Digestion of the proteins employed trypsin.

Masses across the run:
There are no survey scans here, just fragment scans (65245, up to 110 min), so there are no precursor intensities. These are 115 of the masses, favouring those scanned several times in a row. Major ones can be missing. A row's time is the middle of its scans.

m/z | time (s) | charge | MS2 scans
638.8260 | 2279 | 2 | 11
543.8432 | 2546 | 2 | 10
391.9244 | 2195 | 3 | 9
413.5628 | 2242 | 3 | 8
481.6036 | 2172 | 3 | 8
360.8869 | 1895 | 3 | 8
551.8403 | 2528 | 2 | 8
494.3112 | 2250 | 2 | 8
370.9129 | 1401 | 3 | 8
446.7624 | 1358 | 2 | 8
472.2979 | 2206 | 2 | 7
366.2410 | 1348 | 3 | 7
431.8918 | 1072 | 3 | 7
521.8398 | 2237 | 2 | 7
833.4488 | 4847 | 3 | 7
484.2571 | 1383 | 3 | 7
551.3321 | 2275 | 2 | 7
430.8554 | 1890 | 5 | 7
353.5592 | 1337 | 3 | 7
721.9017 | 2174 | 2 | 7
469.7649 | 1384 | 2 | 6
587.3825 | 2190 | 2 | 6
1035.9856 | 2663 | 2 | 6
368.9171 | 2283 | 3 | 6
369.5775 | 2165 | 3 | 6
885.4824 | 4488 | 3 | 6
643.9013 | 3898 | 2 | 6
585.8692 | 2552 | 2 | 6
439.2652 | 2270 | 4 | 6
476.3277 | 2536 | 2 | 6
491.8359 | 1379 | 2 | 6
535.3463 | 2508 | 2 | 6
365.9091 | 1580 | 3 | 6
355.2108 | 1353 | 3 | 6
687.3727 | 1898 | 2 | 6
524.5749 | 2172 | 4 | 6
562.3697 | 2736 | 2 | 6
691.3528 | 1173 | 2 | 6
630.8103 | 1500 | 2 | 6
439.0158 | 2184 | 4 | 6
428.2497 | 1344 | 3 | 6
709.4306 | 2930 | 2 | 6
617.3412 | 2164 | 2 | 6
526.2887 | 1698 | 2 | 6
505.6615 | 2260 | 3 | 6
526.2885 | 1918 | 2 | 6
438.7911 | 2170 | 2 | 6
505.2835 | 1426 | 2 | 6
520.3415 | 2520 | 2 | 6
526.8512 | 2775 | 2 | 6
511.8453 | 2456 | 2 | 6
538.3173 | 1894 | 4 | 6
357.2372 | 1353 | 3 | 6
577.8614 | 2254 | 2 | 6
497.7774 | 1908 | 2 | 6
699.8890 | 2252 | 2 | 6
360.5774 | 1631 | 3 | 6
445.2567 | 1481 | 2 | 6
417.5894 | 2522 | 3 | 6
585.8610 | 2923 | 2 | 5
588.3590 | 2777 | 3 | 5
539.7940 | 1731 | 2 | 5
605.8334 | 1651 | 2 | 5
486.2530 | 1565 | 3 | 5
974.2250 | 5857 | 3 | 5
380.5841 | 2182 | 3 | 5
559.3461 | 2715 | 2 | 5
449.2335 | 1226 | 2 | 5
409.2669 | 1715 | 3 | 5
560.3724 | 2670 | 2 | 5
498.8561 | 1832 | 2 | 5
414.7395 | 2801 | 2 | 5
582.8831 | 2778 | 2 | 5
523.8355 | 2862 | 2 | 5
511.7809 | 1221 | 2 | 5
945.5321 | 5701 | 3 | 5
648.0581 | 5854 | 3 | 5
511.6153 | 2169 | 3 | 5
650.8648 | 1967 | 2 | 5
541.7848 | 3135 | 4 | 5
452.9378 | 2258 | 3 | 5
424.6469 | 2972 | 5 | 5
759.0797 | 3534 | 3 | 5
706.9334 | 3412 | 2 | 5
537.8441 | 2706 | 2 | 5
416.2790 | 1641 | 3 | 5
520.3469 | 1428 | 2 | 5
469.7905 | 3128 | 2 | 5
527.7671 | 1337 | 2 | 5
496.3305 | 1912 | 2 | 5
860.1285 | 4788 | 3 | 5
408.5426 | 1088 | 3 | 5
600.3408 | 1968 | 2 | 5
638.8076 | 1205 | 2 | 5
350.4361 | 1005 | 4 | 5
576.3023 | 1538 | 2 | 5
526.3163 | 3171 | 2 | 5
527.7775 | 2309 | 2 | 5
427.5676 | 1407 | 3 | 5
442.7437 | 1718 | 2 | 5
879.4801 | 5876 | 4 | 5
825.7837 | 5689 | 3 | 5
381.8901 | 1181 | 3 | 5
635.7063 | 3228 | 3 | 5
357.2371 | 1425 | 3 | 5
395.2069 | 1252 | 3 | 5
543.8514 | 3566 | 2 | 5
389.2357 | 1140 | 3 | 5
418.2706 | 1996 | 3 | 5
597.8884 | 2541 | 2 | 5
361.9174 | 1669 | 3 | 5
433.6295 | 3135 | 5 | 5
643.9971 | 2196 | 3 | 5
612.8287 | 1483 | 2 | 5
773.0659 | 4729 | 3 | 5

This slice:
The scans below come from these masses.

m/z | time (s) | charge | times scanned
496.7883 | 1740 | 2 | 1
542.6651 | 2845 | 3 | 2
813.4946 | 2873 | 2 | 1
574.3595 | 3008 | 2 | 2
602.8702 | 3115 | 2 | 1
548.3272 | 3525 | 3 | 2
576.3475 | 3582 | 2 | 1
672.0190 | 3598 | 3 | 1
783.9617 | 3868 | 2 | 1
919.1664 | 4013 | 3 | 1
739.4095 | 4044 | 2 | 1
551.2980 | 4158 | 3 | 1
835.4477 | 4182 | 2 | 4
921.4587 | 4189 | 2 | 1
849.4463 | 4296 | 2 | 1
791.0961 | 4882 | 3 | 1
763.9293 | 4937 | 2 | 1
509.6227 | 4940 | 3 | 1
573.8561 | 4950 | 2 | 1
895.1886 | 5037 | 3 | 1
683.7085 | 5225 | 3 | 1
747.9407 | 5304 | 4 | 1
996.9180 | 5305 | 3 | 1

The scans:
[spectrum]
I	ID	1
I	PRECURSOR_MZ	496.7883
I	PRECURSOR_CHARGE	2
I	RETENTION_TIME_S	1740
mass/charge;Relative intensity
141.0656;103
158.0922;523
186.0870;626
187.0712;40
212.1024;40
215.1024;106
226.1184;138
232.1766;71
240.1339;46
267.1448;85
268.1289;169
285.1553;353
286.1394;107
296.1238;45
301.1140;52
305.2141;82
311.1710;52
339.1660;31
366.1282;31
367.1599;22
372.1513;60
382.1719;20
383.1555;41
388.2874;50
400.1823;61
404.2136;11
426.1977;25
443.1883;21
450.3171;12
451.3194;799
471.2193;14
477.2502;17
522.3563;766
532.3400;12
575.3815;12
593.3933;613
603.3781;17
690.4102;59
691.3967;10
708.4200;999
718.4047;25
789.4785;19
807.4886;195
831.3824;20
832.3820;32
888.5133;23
Ranked matches: {"NAVDAAK[TMTpro]": "high"}
Interpreted peaks: a2 158.09, b2 186.09, int DA 187.07, int VD 215.10, b3-H2O 267.14, b3-NH3 268.13, b3 285.16, int AVD 286.14, cleaved tag 305.21, b4-H2O 382.17, b4-NH3 383.16, b4 400.18, y1 451.32, b5 471.22, y2 522.36, y3-H2O 575.38, y3 593.39, y4-H2O 690.41, y4-NH3 691.40, y4 708.42, y5-H2O 789.48, y5 807.49

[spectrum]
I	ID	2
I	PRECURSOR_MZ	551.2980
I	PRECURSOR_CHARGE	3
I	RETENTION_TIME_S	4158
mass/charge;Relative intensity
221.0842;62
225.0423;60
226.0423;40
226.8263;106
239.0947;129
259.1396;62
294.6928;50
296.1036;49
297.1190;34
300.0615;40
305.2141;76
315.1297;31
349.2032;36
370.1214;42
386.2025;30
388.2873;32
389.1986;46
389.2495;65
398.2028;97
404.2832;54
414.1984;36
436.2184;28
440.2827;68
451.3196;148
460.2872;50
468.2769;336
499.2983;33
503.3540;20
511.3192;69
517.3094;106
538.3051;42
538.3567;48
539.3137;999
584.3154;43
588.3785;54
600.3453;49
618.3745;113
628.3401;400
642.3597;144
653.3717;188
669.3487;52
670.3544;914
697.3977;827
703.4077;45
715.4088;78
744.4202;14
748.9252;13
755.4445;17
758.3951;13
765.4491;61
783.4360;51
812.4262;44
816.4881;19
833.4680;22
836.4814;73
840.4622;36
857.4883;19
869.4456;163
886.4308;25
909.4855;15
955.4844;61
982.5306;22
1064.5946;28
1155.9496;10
Ranked matches: {"[TMTpro]-YAMIGDPT[Dehydrated]GALTR": "fairly high"}
Interpreted peaks: y2-NH3 259.14, cleaved tag 305.21, y7(2+) 349.20, y3 389.25, y8-NH3(2+) 398.20, a1 440.28, y4 460.29, b1 468.28, y5-H2O 499.30, a2 511.32, y5 517.31, b2 539.31, y6 600.35, a3 642.36, b3 670.35, y7 697.40, a4 755.44, b4 783.44, y8 812.43, b5 840.46, y9 869.45, b6 955.48, y10 982.53

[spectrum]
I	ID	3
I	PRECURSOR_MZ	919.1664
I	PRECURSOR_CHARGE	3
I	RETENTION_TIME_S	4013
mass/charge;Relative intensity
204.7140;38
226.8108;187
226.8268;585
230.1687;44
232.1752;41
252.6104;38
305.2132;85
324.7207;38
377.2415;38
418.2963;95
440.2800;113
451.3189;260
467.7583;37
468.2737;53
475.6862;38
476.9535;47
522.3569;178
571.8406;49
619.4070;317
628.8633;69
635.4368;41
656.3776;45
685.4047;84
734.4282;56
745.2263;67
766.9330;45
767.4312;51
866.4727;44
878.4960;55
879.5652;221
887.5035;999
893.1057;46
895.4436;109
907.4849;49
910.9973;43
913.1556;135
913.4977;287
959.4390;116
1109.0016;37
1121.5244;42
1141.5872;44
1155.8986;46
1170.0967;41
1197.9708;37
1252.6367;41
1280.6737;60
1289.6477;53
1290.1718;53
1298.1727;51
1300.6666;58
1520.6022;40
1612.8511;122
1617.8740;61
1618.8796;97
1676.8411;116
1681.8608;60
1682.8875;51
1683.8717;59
Ranked matches: {"[TMTpro]-K[TMTpro]AYGNNLYSEWSDPAK[TMTpro]": "high"}
Interpreted peaks: cleaved tag 305.21, y1 451.32, y2 522.36, b5(2+) 571.84, y3 619.41, b6(2+) 628.86, b7(2+) 685.40, y4 734.43, b8(2+) 766.93, b8(2+) isotope 767.43, precursor-H2O(3+) 913.16, precursor-NH3(3+) 913.50

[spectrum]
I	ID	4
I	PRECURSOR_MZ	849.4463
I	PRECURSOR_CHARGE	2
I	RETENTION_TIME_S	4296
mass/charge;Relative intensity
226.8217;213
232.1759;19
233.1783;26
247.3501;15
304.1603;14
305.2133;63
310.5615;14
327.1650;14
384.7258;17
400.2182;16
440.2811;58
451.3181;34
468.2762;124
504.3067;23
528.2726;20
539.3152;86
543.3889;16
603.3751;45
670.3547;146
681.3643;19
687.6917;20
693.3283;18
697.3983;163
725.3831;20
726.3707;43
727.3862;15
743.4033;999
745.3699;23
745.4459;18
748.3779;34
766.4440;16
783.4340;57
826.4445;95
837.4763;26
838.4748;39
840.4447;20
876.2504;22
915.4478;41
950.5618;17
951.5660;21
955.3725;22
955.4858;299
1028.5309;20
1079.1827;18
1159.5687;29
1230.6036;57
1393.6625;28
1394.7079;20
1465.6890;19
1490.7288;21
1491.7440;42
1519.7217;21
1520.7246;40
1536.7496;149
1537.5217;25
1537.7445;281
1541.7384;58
Relative to scan 2, the neutral mass is about 46.01 Da heavier. The peaks in common include that scan's b1, b2, b3, b4, b5 and b6. Moved by the same mass: that scan's y7 to 743.40, y9 to 915.45, y10 to 1028.53.
Ranked matches: {"[TMTpro]-YAMIGDPTGALT[Formyl]R": "fairly high"}
Interpreted peaks: y2 304.16, cleaved tag 305.21, int PTGA 327.17, y3-NH3 400.22, a1 440.28, b1 468.28, y5-NH3 528.27, b2 539.32, b3 670.35, y7-H2O 725.38, y7-NH3 726.37, y7 743.40, b4 783.43, b5 840.44, y9 915.45, b6 955.49, y10 1028.53, y11 1159.57, y12 1230.60, b11 1394.71

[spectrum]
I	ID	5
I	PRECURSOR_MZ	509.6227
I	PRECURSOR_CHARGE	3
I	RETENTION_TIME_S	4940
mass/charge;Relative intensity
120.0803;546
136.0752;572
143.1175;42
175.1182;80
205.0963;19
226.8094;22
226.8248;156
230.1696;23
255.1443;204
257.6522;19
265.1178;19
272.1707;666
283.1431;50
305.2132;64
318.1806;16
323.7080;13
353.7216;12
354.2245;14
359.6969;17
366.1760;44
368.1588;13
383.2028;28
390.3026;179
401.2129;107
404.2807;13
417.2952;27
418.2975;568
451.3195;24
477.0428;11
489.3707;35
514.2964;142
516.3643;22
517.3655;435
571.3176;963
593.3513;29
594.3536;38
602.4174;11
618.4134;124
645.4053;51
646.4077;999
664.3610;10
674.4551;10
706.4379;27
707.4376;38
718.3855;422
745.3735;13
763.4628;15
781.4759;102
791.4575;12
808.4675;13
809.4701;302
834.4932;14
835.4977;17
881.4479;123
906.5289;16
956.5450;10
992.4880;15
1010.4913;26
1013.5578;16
Ranked matches: {"[TMTpro]-IVEYFGIEPR": "high"}
Interpreted peaks: imm(F) 120.08, imm(Y) 136.08, y1 175.12, int FG 205.10, y2-NH3 255.14, y4(2+) 257.65, y2 272.17, cleaved tag 305.21, int FGI 318.18, y6(2+) 359.70, int YFG 368.16, y3-H2O 383.20, a1 390.30, y3 401.21, b1 418.30, a2 489.37, y4 514.30, b2 517.37, y5 571.32, a3 618.41, b3 646.41, y6 718.39, a4 781.48, b4-H2O 791.46, b4 809.47, y7 881.45, b5 956.55, y8-H2O 992.49, y8 1010.49, b6 1013.56

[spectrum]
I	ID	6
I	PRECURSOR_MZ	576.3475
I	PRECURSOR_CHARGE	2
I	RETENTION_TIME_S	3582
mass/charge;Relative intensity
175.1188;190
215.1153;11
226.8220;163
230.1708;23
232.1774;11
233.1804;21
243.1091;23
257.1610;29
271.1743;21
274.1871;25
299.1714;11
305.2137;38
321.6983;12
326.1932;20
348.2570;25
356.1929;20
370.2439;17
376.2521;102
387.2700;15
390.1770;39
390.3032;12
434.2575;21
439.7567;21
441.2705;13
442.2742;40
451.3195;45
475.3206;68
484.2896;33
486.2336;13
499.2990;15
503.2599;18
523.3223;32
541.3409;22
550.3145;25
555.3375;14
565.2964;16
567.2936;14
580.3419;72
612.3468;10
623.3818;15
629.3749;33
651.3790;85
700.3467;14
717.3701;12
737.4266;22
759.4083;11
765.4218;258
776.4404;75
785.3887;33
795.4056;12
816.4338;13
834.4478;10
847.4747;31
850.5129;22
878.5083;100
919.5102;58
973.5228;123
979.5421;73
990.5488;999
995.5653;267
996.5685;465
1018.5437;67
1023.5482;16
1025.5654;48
Ranked matches: {"[TMTpro]-AFGANLVR": "medium", "[TMTpro]-AFGANIVR": "very low"}
These differ only by I and L, which have the same mass.
Interpreted peaks (top candidate): y1 175.12, int GAN 243.11, y2-NH3 257.16, y2 274.19, int ANL 299.17, cleaved tag 305.21, a1 348.26, int GANL 356.19, y3-NH3 370.24, b1 376.25, y3 387.27, int FGAN 390.18, y4-NH3 484.29, b2 523.32, b3 580.34, y6-NH3 612.35, a4 623.38, y6 629.37, b4 651.38, a5 737.43, y7-NH3 759.41, b5 765.42, y7 776.44, a6 850.51, b6 878.51

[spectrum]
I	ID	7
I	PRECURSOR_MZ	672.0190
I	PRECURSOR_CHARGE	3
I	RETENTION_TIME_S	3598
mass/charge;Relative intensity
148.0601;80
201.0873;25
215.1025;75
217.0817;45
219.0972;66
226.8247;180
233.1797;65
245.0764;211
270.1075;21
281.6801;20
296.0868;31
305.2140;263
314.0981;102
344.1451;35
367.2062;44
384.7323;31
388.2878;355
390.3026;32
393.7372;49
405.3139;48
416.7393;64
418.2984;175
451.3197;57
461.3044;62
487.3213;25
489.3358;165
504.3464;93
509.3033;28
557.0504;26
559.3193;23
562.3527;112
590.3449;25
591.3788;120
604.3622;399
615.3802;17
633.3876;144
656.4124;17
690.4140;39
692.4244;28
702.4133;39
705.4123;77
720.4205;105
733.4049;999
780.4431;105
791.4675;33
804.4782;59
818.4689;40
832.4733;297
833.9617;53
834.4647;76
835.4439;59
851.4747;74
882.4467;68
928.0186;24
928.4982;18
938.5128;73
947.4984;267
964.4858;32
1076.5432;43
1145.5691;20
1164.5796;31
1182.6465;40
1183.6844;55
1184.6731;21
Ranked matches: {"[TMTpro]-LADEVDESAK[TMTpro]EAE": "high"}
Interpreted peaks: y1 148.06, y2-H2O 201.09, int VD 215.10, int ES 217.08, y2 219.10, int DE 245.08, cleaved tag 305.21, int DEV 344.15, a1 390.30, b1 418.30, b2 489.34, int AK[TMTpro] 504.35, int K[TMTpro]E 562.35, int SAK[TMTpro] 591.38, b3 604.36, int AK[TMTpro]E-H2O 615.38, int AK[TMTpro]E 633.39, a4 705.41, int ESAK[TMTpro] 720.42, b4 733.40, y4 780.44, a5 804.48, b5 832.47, b10(2+) 833.96, b10(2+) isotope 834.46, y5 851.47, y6 938.51, b6 947.50, b7 1076.54, b8-H2O 1145.57, y8-H2O 1164.58

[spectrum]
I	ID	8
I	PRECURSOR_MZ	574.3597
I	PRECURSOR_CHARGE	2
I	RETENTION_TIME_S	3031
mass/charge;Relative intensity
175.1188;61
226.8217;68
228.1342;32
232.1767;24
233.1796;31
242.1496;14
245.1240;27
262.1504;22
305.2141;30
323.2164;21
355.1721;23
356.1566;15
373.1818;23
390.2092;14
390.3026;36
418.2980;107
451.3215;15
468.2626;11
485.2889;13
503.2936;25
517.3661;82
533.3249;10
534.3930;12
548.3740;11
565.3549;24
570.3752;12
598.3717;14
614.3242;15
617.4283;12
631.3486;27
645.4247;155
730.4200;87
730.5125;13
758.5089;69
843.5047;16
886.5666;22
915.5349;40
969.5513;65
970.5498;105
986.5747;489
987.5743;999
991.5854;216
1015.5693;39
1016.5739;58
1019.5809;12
Ranked matches: {"[TMTpro]-IVQIQSR": "high"}
Interpreted peaks: y1 175.12, y2-NH3 245.12, y2 262.15, cleaved tag 305.21, y3-NH3 373.18, y3 390.21, a1 390.30, b1 418.30, y4 503.29, b2 517.37, precursor-H2O(2+) 565.35, y5-NH3 614.32, a3 617.43, y5 631.35, b3 645.42, y6 730.42, a4 730.51, b4 758.51, b5 886.57

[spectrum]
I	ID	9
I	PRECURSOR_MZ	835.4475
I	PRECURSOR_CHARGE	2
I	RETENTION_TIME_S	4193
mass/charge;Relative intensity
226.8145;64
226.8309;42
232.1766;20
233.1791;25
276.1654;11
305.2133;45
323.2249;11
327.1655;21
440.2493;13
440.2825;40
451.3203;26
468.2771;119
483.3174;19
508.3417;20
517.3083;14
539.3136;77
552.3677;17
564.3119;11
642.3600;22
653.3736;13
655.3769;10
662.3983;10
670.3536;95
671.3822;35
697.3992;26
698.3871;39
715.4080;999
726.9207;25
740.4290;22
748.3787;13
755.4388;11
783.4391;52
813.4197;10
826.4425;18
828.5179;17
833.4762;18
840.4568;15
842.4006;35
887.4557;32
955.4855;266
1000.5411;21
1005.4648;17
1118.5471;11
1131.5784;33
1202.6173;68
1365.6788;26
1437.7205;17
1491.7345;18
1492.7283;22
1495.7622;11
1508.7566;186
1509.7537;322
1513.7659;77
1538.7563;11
Compared with scan 2, the neutral mass is about 18.01 Da heavier. Recurring here: that scan's b1, b2, b3, b4, b5, b6 and y5. Shifted by that mass: scan 2's y7 to 715.41, y9 to 887.46, y10 to 1000.54.
Ranked matches: {"[TMTpro]-YAMIGDPTGALTR": "high"}
Interpreted peaks: y2 276.17, cleaved tag 305.21, int PTGA 327.17, int PTGAL 440.25, a1 440.28, b1 468.28, y5 517.31, b2 539.31, a3 642.36, b3 670.35, y7-H2O 697.40, y7-NH3 698.39, y7 715.41, a4 755.44, b4 783.44, precursor-H2O(2+) 826.44, b5 840.46, y9 887.46, b6 955.49, y10 1000.54, y11 1131.58, y12 1202.62, b12 1495.76

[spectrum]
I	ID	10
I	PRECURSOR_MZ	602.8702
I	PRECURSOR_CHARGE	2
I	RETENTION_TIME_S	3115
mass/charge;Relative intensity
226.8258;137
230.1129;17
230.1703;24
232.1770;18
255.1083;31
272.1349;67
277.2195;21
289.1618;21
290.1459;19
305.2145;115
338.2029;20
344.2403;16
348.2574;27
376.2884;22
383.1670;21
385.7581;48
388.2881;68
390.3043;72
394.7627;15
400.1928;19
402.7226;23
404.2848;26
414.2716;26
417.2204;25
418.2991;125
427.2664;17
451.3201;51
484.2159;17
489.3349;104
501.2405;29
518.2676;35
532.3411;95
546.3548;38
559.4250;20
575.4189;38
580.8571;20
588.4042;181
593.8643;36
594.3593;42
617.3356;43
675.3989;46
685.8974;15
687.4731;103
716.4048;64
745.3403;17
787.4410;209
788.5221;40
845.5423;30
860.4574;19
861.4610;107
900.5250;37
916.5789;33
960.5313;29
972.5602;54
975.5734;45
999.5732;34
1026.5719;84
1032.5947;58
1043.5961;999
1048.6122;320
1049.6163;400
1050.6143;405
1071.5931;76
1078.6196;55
Ranked matches: {"[TMTpro]-IAVVTGANR": "high"}
Interpreted peaks: int TGA 230.11, y2-NH3 272.13, y2 289.16, cleaved tag 305.21, a1 390.30, y4-NH3 400.19, y4 417.22, b1 418.30, b2 489.33, y5-NH3 501.24, y5 518.27, b3 588.40, precursor-H2O(2+) 593.86, precursor-NH3(2+) 594.36, y6 617.34, b4 687.47, y7 716.40, y8 787.44, b5 788.52, b6 845.54, b7 916.58

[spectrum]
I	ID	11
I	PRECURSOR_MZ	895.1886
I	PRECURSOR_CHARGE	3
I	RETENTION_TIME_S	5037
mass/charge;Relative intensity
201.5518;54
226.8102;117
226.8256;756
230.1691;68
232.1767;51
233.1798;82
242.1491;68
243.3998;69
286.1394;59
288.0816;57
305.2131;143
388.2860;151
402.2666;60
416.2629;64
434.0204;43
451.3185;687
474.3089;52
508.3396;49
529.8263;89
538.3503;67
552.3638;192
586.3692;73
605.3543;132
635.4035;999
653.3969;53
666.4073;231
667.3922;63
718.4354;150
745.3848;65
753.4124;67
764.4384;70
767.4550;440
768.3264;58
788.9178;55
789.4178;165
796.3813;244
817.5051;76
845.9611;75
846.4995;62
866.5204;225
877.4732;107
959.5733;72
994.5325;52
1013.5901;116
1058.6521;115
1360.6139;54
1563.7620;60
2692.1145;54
Ranked matches: {"VLGDK[TMTpro]IQLVGDDLFVTNTK[TMTpro]": "high"}
Interpreted peaks: int LGD 286.14, int GDD 288.08, cleaved tag 305.21, y1 451.32, b7(2+) 529.83, y2 552.36, b8(2+) 586.37, int GDK[TMTpro] 605.35, y3 666.41, int LGDK[TMTpro] 718.44, y4 767.46, b5 817.51, y5 866.52, y13(2+) 877.47, y6 1013.59, b7 1058.65

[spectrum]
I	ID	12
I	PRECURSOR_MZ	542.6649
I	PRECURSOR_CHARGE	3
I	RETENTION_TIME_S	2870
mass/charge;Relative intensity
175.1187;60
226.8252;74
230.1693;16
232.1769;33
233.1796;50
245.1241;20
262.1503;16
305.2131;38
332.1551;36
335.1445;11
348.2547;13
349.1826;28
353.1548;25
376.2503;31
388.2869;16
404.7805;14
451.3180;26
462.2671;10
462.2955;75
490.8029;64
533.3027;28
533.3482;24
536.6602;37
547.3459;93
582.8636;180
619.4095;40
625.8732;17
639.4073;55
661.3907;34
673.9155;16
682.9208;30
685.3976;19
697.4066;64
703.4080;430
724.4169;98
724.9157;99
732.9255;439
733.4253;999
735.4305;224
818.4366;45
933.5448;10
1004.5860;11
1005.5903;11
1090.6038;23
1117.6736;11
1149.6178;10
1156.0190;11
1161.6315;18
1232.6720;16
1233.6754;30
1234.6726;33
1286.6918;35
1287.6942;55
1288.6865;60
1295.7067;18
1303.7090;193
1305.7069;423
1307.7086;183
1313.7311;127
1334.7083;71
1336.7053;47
Ranked matches: {"[TMTpro]-AK[TMTpro]DGLALSSR": "high"}
Interpreted peaks: y1 175.12, y2-NH3 245.12, y2 262.15, cleaved tag 305.21, y3-NH3 332.16, a1 348.25, y3 349.18, b1 376.25, b2(2+) 404.78, y4 462.27, b3(2+) 462.30, b4(2+) 490.80, y5 533.30, precursor-H2O(3+) 536.66, b5(2+) 547.35, b6(2+) 582.86, y9(2+) 625.87, b7(2+) 639.41, b8-H2O(2+) 673.92, b8(2+) 682.92, y7-H2O 685.40, y7 703.41, y8 818.44

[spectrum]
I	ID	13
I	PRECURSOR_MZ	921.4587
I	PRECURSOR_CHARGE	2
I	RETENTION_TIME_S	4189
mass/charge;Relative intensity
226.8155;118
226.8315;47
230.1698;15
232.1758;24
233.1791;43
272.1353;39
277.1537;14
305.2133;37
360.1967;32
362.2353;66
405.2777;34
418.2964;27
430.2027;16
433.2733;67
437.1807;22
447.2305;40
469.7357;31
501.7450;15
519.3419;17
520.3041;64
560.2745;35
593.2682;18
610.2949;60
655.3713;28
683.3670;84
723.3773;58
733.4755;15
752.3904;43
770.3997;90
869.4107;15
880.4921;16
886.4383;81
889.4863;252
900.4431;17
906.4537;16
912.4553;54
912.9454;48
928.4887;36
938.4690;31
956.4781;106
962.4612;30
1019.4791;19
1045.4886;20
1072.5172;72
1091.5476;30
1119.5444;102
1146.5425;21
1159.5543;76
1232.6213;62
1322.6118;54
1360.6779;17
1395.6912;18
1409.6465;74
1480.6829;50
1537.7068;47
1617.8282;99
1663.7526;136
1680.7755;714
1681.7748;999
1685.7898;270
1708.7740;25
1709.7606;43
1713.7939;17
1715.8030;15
Ranked matches: {"[TMTpro]-GASYSWYLYSANR": "high"}
Interpreted peaks: y2-NH3 272.14, cleaved tag 305.21, y3 360.20, b1 362.24, a2 405.28, y4-NH3 430.20, b2 433.27, int YSW 437.18, y4 447.23, b3 520.30, y5-NH3 593.27, y5 610.29, a4 655.37, b4 683.37, y6 723.38, b5-H2O 752.39, b5 770.40, y7-NH3 869.41, y7 886.44, precursor-H2O(2+) 912.46, precursor-NH3(2+) 912.95, a6 928.49, b6-H2O 938.47, b6 956.48, y8 1072.52, a7 1091.55, b7 1119.54, y9 1159.55, b8 1232.62, y10 1322.61, b9 1395.69, y11 1409.65, y12 1480.68

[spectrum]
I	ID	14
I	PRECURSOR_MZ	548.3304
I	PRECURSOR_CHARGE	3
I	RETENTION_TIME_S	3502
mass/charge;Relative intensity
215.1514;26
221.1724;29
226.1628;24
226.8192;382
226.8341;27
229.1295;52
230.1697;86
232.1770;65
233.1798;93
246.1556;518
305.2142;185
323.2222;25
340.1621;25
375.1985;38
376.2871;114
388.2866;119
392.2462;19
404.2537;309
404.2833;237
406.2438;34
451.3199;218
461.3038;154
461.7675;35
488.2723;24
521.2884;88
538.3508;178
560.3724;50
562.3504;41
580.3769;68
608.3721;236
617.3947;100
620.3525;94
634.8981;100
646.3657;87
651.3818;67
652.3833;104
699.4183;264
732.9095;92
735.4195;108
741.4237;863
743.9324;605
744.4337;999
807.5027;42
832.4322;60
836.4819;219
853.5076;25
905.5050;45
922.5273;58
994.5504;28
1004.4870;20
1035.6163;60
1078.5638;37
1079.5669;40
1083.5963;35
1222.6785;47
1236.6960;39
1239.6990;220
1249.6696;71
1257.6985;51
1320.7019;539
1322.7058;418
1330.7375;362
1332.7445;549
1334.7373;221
Ranked matches: {"[TMTpro]-VGFIDK[TMTpro]EAR": "high"}
Interpreted peaks: y2-NH3 229.13, y2 246.16, cleaved tag 305.21, y3 375.20, a1 376.29, y4(2+) 404.25, b1 404.28, b2 461.30, y5(2+) 461.77, a3 580.38, b3 608.37, y8(2+) 620.35, b6(2+) 634.90, b7(2+) 699.42, y4 807.50, b5 836.48, y5-NH3 905.51, y5 922.53, y6 1035.62, y8-NH3 1222.68, y8 1239.70

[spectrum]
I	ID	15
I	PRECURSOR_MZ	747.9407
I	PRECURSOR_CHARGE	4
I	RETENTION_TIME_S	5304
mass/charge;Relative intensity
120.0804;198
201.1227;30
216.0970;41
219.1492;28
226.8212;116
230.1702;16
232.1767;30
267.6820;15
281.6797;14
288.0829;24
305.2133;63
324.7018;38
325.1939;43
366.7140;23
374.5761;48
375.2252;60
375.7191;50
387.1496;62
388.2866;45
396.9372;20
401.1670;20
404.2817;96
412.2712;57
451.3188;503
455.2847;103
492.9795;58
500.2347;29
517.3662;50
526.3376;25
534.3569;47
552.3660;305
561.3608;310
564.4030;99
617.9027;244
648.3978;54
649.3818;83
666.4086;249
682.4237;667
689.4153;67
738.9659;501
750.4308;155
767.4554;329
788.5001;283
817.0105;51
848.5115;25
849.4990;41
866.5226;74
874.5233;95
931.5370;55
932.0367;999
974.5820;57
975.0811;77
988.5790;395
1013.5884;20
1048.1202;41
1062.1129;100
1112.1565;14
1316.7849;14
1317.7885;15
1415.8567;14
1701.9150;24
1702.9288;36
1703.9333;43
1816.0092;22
Compared with scan 11, the neutral mass is about 305.19 Da heavier. Recurring here: scan 11's y1, y2, y3, y4, y5 and y6. Shifted by that mass, divided by the ion's charge: that scan's b7(2+) to 682.42, b8(2+) to 738.97.
Ranked matches: {"[TMTpro]-VLGDK[TMTpro]IQ[Deamidated]LVGDDLFVTNTK[TMTpro]": "high"}
Interpreted peaks: imm(F) 120.08, int VT 201.12, int TN 216.10, y2-H2O(2+) 267.68, int GDD 288.08, cleaved tag 305.21, y3-H2O(2+) 324.70, y3-NH3(2+) 325.19, y4-H2O(2+) 375.23, y4-NH3(2+) 375.72, int VGDD 387.15, int GDDL 401.17, b1 404.28, y1 451.32, int IQ[Deamidated]LV 455.28, b2 517.37, y2-H2O 534.36, y2 552.37, b5(2+) 561.36, b6(2+) 617.90, y3-H2O 648.40, y3-NH3 649.38, y3 666.41, b7(2+) 682.42, b4 689.42, b8(2+) 738.97, y4-NH3 750.43, y4 767.46, b9(2+) 788.50, b10(2+) 817.01, y5-H2O 848.51, y5-NH3 849.50, y5 866.52, b11(2+) 874.52, b12(2+) 932.04, b13(2+) 988.58, y6 1013.59, b14(2+) 1062.11

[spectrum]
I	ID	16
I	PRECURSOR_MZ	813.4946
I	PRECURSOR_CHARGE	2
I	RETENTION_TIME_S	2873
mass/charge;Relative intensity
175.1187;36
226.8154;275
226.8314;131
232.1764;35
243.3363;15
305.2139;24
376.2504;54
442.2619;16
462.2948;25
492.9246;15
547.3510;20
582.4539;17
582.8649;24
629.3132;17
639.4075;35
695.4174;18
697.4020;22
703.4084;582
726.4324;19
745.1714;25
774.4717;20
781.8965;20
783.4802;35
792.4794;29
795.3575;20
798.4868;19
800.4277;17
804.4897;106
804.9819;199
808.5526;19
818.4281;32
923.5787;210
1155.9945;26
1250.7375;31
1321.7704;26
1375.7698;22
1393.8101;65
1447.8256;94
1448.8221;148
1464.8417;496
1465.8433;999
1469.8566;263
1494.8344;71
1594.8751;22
Same neutral mass as scan 12, in a different charge state and at about the same time. Recurring here: scan 12's b1, b5(2+), b6(2+), b7(2+), y1, y7 and y8.
Ranked matches: {"[TMTpro]-AK[TMTpro]DGLALSSR": "high"}
Interpreted peaks: y1 175.12, cleaved tag 305.21, b1 376.25, b5(2+) 547.35, b6(2+) 582.86, b7(2+) 639.41, y7 703.41, b9(2+) 726.43, y8-H2O 800.43, precursor-H2O(2+) 804.49, precursor-NH3(2+) 804.98, b2 808.55, y8 818.43, b3 923.58, y9 1250.74

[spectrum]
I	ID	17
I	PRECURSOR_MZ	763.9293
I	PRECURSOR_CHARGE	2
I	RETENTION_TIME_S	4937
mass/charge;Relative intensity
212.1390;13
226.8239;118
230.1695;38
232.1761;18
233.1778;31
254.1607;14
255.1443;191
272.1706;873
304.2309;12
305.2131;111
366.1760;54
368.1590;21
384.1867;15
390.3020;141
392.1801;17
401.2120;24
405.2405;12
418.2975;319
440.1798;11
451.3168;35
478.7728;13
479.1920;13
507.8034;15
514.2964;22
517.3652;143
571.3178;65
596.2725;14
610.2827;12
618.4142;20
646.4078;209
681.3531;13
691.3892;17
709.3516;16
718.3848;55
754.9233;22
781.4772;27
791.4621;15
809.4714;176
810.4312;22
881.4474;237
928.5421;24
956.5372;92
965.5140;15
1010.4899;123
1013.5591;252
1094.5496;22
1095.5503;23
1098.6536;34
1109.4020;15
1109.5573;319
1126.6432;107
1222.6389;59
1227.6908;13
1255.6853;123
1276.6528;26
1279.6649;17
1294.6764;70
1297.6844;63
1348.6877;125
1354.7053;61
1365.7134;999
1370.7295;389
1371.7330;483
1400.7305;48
Same neutral mass as scan 5, at another charge and at about the same time. Recurring here: that scan's b6, y2, y3, y4, y5, y6, y7 and y8.
Ranked matches: {"[TMTpro]-IVEYFGIEPR": "high"}
Interpreted peaks: y2-H2O 254.16, y2-NH3 255.14, y2 272.17, cleaved tag 305.21, int YFG 368.16, y3-NH3 384.19, a1 390.30, int VEY 392.18, y3 401.21, b1 418.30, int EYF 440.18, y4 514.30, b2 517.37, y5 571.32, a3 618.41, b3 646.41, y6 718.38, precursor-H2O(2+) 754.92, a4 781.48, b4-H2O 791.46, b4 809.47, y7 881.45, a5 928.54, b5 956.54, y8 1010.49, b6 1013.56, a7 1098.65, y9 1109.56, b7 1126.64, a8 1227.69, b8 1255.69

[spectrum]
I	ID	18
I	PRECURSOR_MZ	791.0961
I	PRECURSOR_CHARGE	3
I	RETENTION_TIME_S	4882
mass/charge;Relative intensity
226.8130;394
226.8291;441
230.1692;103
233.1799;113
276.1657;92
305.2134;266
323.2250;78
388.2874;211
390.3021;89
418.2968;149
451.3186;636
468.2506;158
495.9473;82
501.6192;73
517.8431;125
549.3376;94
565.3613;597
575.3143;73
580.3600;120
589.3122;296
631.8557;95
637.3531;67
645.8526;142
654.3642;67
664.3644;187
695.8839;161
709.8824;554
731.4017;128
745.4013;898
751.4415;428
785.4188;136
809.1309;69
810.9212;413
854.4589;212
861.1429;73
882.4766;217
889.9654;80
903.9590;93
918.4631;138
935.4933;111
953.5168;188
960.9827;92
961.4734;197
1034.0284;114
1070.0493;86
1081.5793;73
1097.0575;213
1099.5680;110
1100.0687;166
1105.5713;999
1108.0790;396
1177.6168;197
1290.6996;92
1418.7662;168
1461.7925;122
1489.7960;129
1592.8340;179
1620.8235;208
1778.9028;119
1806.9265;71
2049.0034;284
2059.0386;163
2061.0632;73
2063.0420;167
Ranked matches: {"[TMTpro]-IMDRDLELQAMWNK[TMTpro]": "high"}
Interpreted peaks: cleaved tag 305.21, a1 390.30, b1 418.30, y1 451.32, b5(2+) 468.25, b2 549.34, y2 565.36, b7(2+) 589.31, b8(2+) 645.85, b3 664.36, b9(2+) 709.88, b10(2+) 745.40, y3 751.44, precursor-NH3(3+) 785.42, b11(2+) 810.92, y11(2+) 854.46, y4 882.48, b12(2+) 903.96, b5-NH3 918.46, b5 935.49, y5 953.52, b13(2+) 960.98, y6 1081.58, b7 1177.62, b8 1290.70, b9 1418.77, a10 1461.79, b10 1489.80, a11 1592.83, b11 1620.82, b12 1806.93

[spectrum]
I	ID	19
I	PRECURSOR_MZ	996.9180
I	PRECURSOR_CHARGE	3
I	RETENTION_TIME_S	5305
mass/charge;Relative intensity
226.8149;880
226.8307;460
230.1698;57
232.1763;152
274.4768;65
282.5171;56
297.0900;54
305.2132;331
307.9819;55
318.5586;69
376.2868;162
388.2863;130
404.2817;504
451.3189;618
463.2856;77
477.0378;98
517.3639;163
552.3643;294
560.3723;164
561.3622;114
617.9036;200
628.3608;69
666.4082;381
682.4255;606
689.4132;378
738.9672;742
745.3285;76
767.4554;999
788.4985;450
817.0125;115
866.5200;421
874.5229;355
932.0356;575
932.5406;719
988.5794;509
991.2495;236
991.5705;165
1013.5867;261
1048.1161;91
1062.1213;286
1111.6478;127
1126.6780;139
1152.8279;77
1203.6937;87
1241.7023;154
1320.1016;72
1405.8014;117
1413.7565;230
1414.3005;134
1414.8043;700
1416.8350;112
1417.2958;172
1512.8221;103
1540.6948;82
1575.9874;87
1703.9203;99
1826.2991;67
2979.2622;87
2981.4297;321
The same neutral mass as scan 15, at another charge and at about the same time. Recurring here: scan 15's b13(2+), b14(2+), y1, y2, y3, y4, y5 and y6.
Ranked matches: {"[TMTpro]-VLGDK[TMTpro]IQ[Deamidated]LVGDDLFVTNTK[TMTpro]": "high"}
Interpreted peaks: cleaved tag 305.21, a1 376.29, b1 404.28, y1 451.32, b2 517.36, y2 552.36, b5(2+) 561.36, b6(2+) 617.90, y3 666.41, b7(2+) 682.43, b4 689.41, b8(2+) 738.97, y4 767.46, b9(2+) 788.50, b10(2+) 817.01, y5 866.52, b11(2+) 874.52, b12(2+) 932.04, b12(2+) isotope 932.54, b13(2+) 988.58, precursor-NH3(3+) 991.25, y6 1013.59, b14(2+) 1062.12, b15(2+) 1111.65, y7 1126.68, y8 1241.70, y10 1413.76, y11 1512.82, b9 1575.99

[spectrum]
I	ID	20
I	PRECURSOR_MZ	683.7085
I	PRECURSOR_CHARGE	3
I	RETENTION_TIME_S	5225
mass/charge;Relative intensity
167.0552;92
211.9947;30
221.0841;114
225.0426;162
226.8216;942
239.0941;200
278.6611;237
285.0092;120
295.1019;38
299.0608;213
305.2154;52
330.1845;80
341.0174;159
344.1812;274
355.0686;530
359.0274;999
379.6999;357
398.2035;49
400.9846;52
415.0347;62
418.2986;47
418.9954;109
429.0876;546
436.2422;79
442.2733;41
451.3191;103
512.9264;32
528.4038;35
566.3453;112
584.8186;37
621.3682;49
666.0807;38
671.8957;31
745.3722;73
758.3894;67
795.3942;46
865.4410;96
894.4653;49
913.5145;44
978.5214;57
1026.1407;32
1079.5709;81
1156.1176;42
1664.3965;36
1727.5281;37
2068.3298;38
Ranked matches: {"[TMTpro]-HNMALVTIEDLVAYR": "high"}
Interpreted peaks: b2(2+) 278.66, cleaved tag 305.22, b3(2+) 344.18, b4(2+) 379.70, b5(2+) 436.24, b1 442.27, y5 621.37, b4 758.39, y7 865.44, y8 978.52, y9 1079.57

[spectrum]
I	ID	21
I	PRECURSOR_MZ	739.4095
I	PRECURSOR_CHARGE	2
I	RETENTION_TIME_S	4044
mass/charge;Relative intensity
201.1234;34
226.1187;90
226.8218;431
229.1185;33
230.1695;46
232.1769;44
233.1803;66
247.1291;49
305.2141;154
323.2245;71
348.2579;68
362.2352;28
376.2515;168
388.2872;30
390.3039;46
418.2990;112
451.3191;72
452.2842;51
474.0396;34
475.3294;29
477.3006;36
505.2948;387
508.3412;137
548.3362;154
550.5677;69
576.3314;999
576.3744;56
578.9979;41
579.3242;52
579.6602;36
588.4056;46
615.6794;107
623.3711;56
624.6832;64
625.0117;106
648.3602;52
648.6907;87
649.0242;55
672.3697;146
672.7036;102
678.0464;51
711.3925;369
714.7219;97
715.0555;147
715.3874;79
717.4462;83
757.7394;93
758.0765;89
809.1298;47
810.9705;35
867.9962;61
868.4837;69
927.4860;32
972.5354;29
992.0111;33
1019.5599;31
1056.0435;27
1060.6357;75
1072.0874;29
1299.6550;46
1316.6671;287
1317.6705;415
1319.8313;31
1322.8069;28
Ranked matches: no peptide assigned

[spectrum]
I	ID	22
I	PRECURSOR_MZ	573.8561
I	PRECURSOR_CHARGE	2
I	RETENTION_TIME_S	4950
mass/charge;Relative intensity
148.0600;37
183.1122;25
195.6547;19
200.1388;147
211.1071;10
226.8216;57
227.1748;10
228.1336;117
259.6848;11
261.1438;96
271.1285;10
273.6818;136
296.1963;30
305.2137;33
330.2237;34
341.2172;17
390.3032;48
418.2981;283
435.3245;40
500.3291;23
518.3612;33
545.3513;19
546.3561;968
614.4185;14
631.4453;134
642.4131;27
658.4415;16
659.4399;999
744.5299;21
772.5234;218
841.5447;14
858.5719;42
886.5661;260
Ranked matches: {"[TMTpro]-IQIINIE": "high"}
Interpreted peaks: y1 148.06, int IN-CO 200.14, int II 227.17, int IN 228.13, y2 261.14, cleaved tag 305.21, int IIN 341.22, a1 390.30, b1 418.30, a2 518.36, b2 546.36, a3 631.45, b3-NH3 642.41, b3 659.44, a4 744.53, b4 772.52, a5 858.57, b5 886.57

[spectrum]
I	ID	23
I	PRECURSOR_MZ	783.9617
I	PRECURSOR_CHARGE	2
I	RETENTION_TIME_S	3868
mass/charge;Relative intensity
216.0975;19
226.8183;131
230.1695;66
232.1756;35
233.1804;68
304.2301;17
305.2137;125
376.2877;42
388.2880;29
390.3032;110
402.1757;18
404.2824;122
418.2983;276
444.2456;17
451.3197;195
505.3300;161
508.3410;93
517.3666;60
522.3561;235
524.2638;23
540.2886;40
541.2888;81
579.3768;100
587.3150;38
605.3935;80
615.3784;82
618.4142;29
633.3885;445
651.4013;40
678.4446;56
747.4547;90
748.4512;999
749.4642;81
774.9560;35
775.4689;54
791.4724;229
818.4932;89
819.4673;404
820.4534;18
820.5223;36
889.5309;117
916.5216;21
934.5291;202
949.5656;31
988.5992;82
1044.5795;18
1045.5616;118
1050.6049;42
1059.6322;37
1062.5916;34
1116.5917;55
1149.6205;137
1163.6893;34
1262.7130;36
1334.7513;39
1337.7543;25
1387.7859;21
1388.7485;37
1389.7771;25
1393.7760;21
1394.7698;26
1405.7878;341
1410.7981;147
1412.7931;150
Ranked matches: {"[TMTpro]-LSQWPEAK[TMTpro]": "high"}
Interpreted peaks: int SQ 216.10, cleaved tag 305.21, a1 390.30, int SQW 402.18, b1 418.30, y1 451.32, b2 505.33, y2 522.36, a3 605.39, b3-H2O 615.38, b3 633.39, y3 651.40, y4 748.45, precursor-H2O(2+) 774.96, a4 791.47, b4 819.47, b5 916.52, y5 934.53, y6-H2O 1044.58, b6 1045.56, y6 1062.59, b7 1116.59, y7 1149.62
Another precursor seems to contribute: [TMTpro]-VLTEAAVAGK[TMTpro]/2 at m/z 783.99, with y2 508.34, b2 517.37, y3 579.38, b3 618.41, y4 678.44, b4 747.45, b5 818.49, y6 820.52, b6 889.53, y7 949.57, b7 988.60, y8 1050.60, b8 1059.63, y9 1163.69

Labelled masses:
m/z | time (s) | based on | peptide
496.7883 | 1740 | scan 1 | NAVDAAK[TMTpro]
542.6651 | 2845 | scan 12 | [TMTpro]-AK[TMTpro]DGLALSSR
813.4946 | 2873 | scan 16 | [TMTpro]-AK[TMTpro]DGLALSSR
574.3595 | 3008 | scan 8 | [TMTpro]-IVQIQSR
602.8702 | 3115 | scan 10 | [TMTpro]-IAVVTGANR
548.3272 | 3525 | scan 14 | [TMTpro]-VGFIDK[TMTpro]EAR
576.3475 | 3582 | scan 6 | [TMTpro]-AFGANLVR (I or L uncertain)
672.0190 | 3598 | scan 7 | [TMTpro]-LADEVDESAK[TMTpro]EAE
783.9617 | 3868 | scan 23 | [TMTpro]-LSQWPEAK[TMTpro]
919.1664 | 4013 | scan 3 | [TMTpro]-K[TMTpro]AYGNNLYSEWSDPAK[TMTpro]
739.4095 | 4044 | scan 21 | unassigned
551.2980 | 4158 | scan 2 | [TMTpro]-YAMIGDPT[Dehydrated]GALTR
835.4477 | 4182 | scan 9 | [TMTpro]-YAMIGDPTGALTR
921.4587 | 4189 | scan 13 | [TMTpro]-GASYSWYLYSANR
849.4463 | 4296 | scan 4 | [TMTpro]-YAMIGDPTGALT[Formyl]R
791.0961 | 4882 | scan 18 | [TMTpro]-IMDRDLELQAMWNK[TMTpro]
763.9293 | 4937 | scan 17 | [TMTpro]-IVEYFGIEPR
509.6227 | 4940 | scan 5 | [TMTpro]-IVEYFGIEPR
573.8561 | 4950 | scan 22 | [TMTpro]-IQIINIE
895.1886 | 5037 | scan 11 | VLGDK[TMTpro]IQLVGDDLFVTNTK[TMTpro]
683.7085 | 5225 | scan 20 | [TMTpro]-HNMALVTIEDLVAYR
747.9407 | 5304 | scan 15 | [TMTpro]-VLGDK[TMTpro]IQ[Deamidated]LVGDDLFVTNTK[TMTpro]
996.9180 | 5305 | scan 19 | [TMTpro]-VLGDK[TMTpro]IQ[Deamidated]LVGDDLFVTNTK[TMTpro]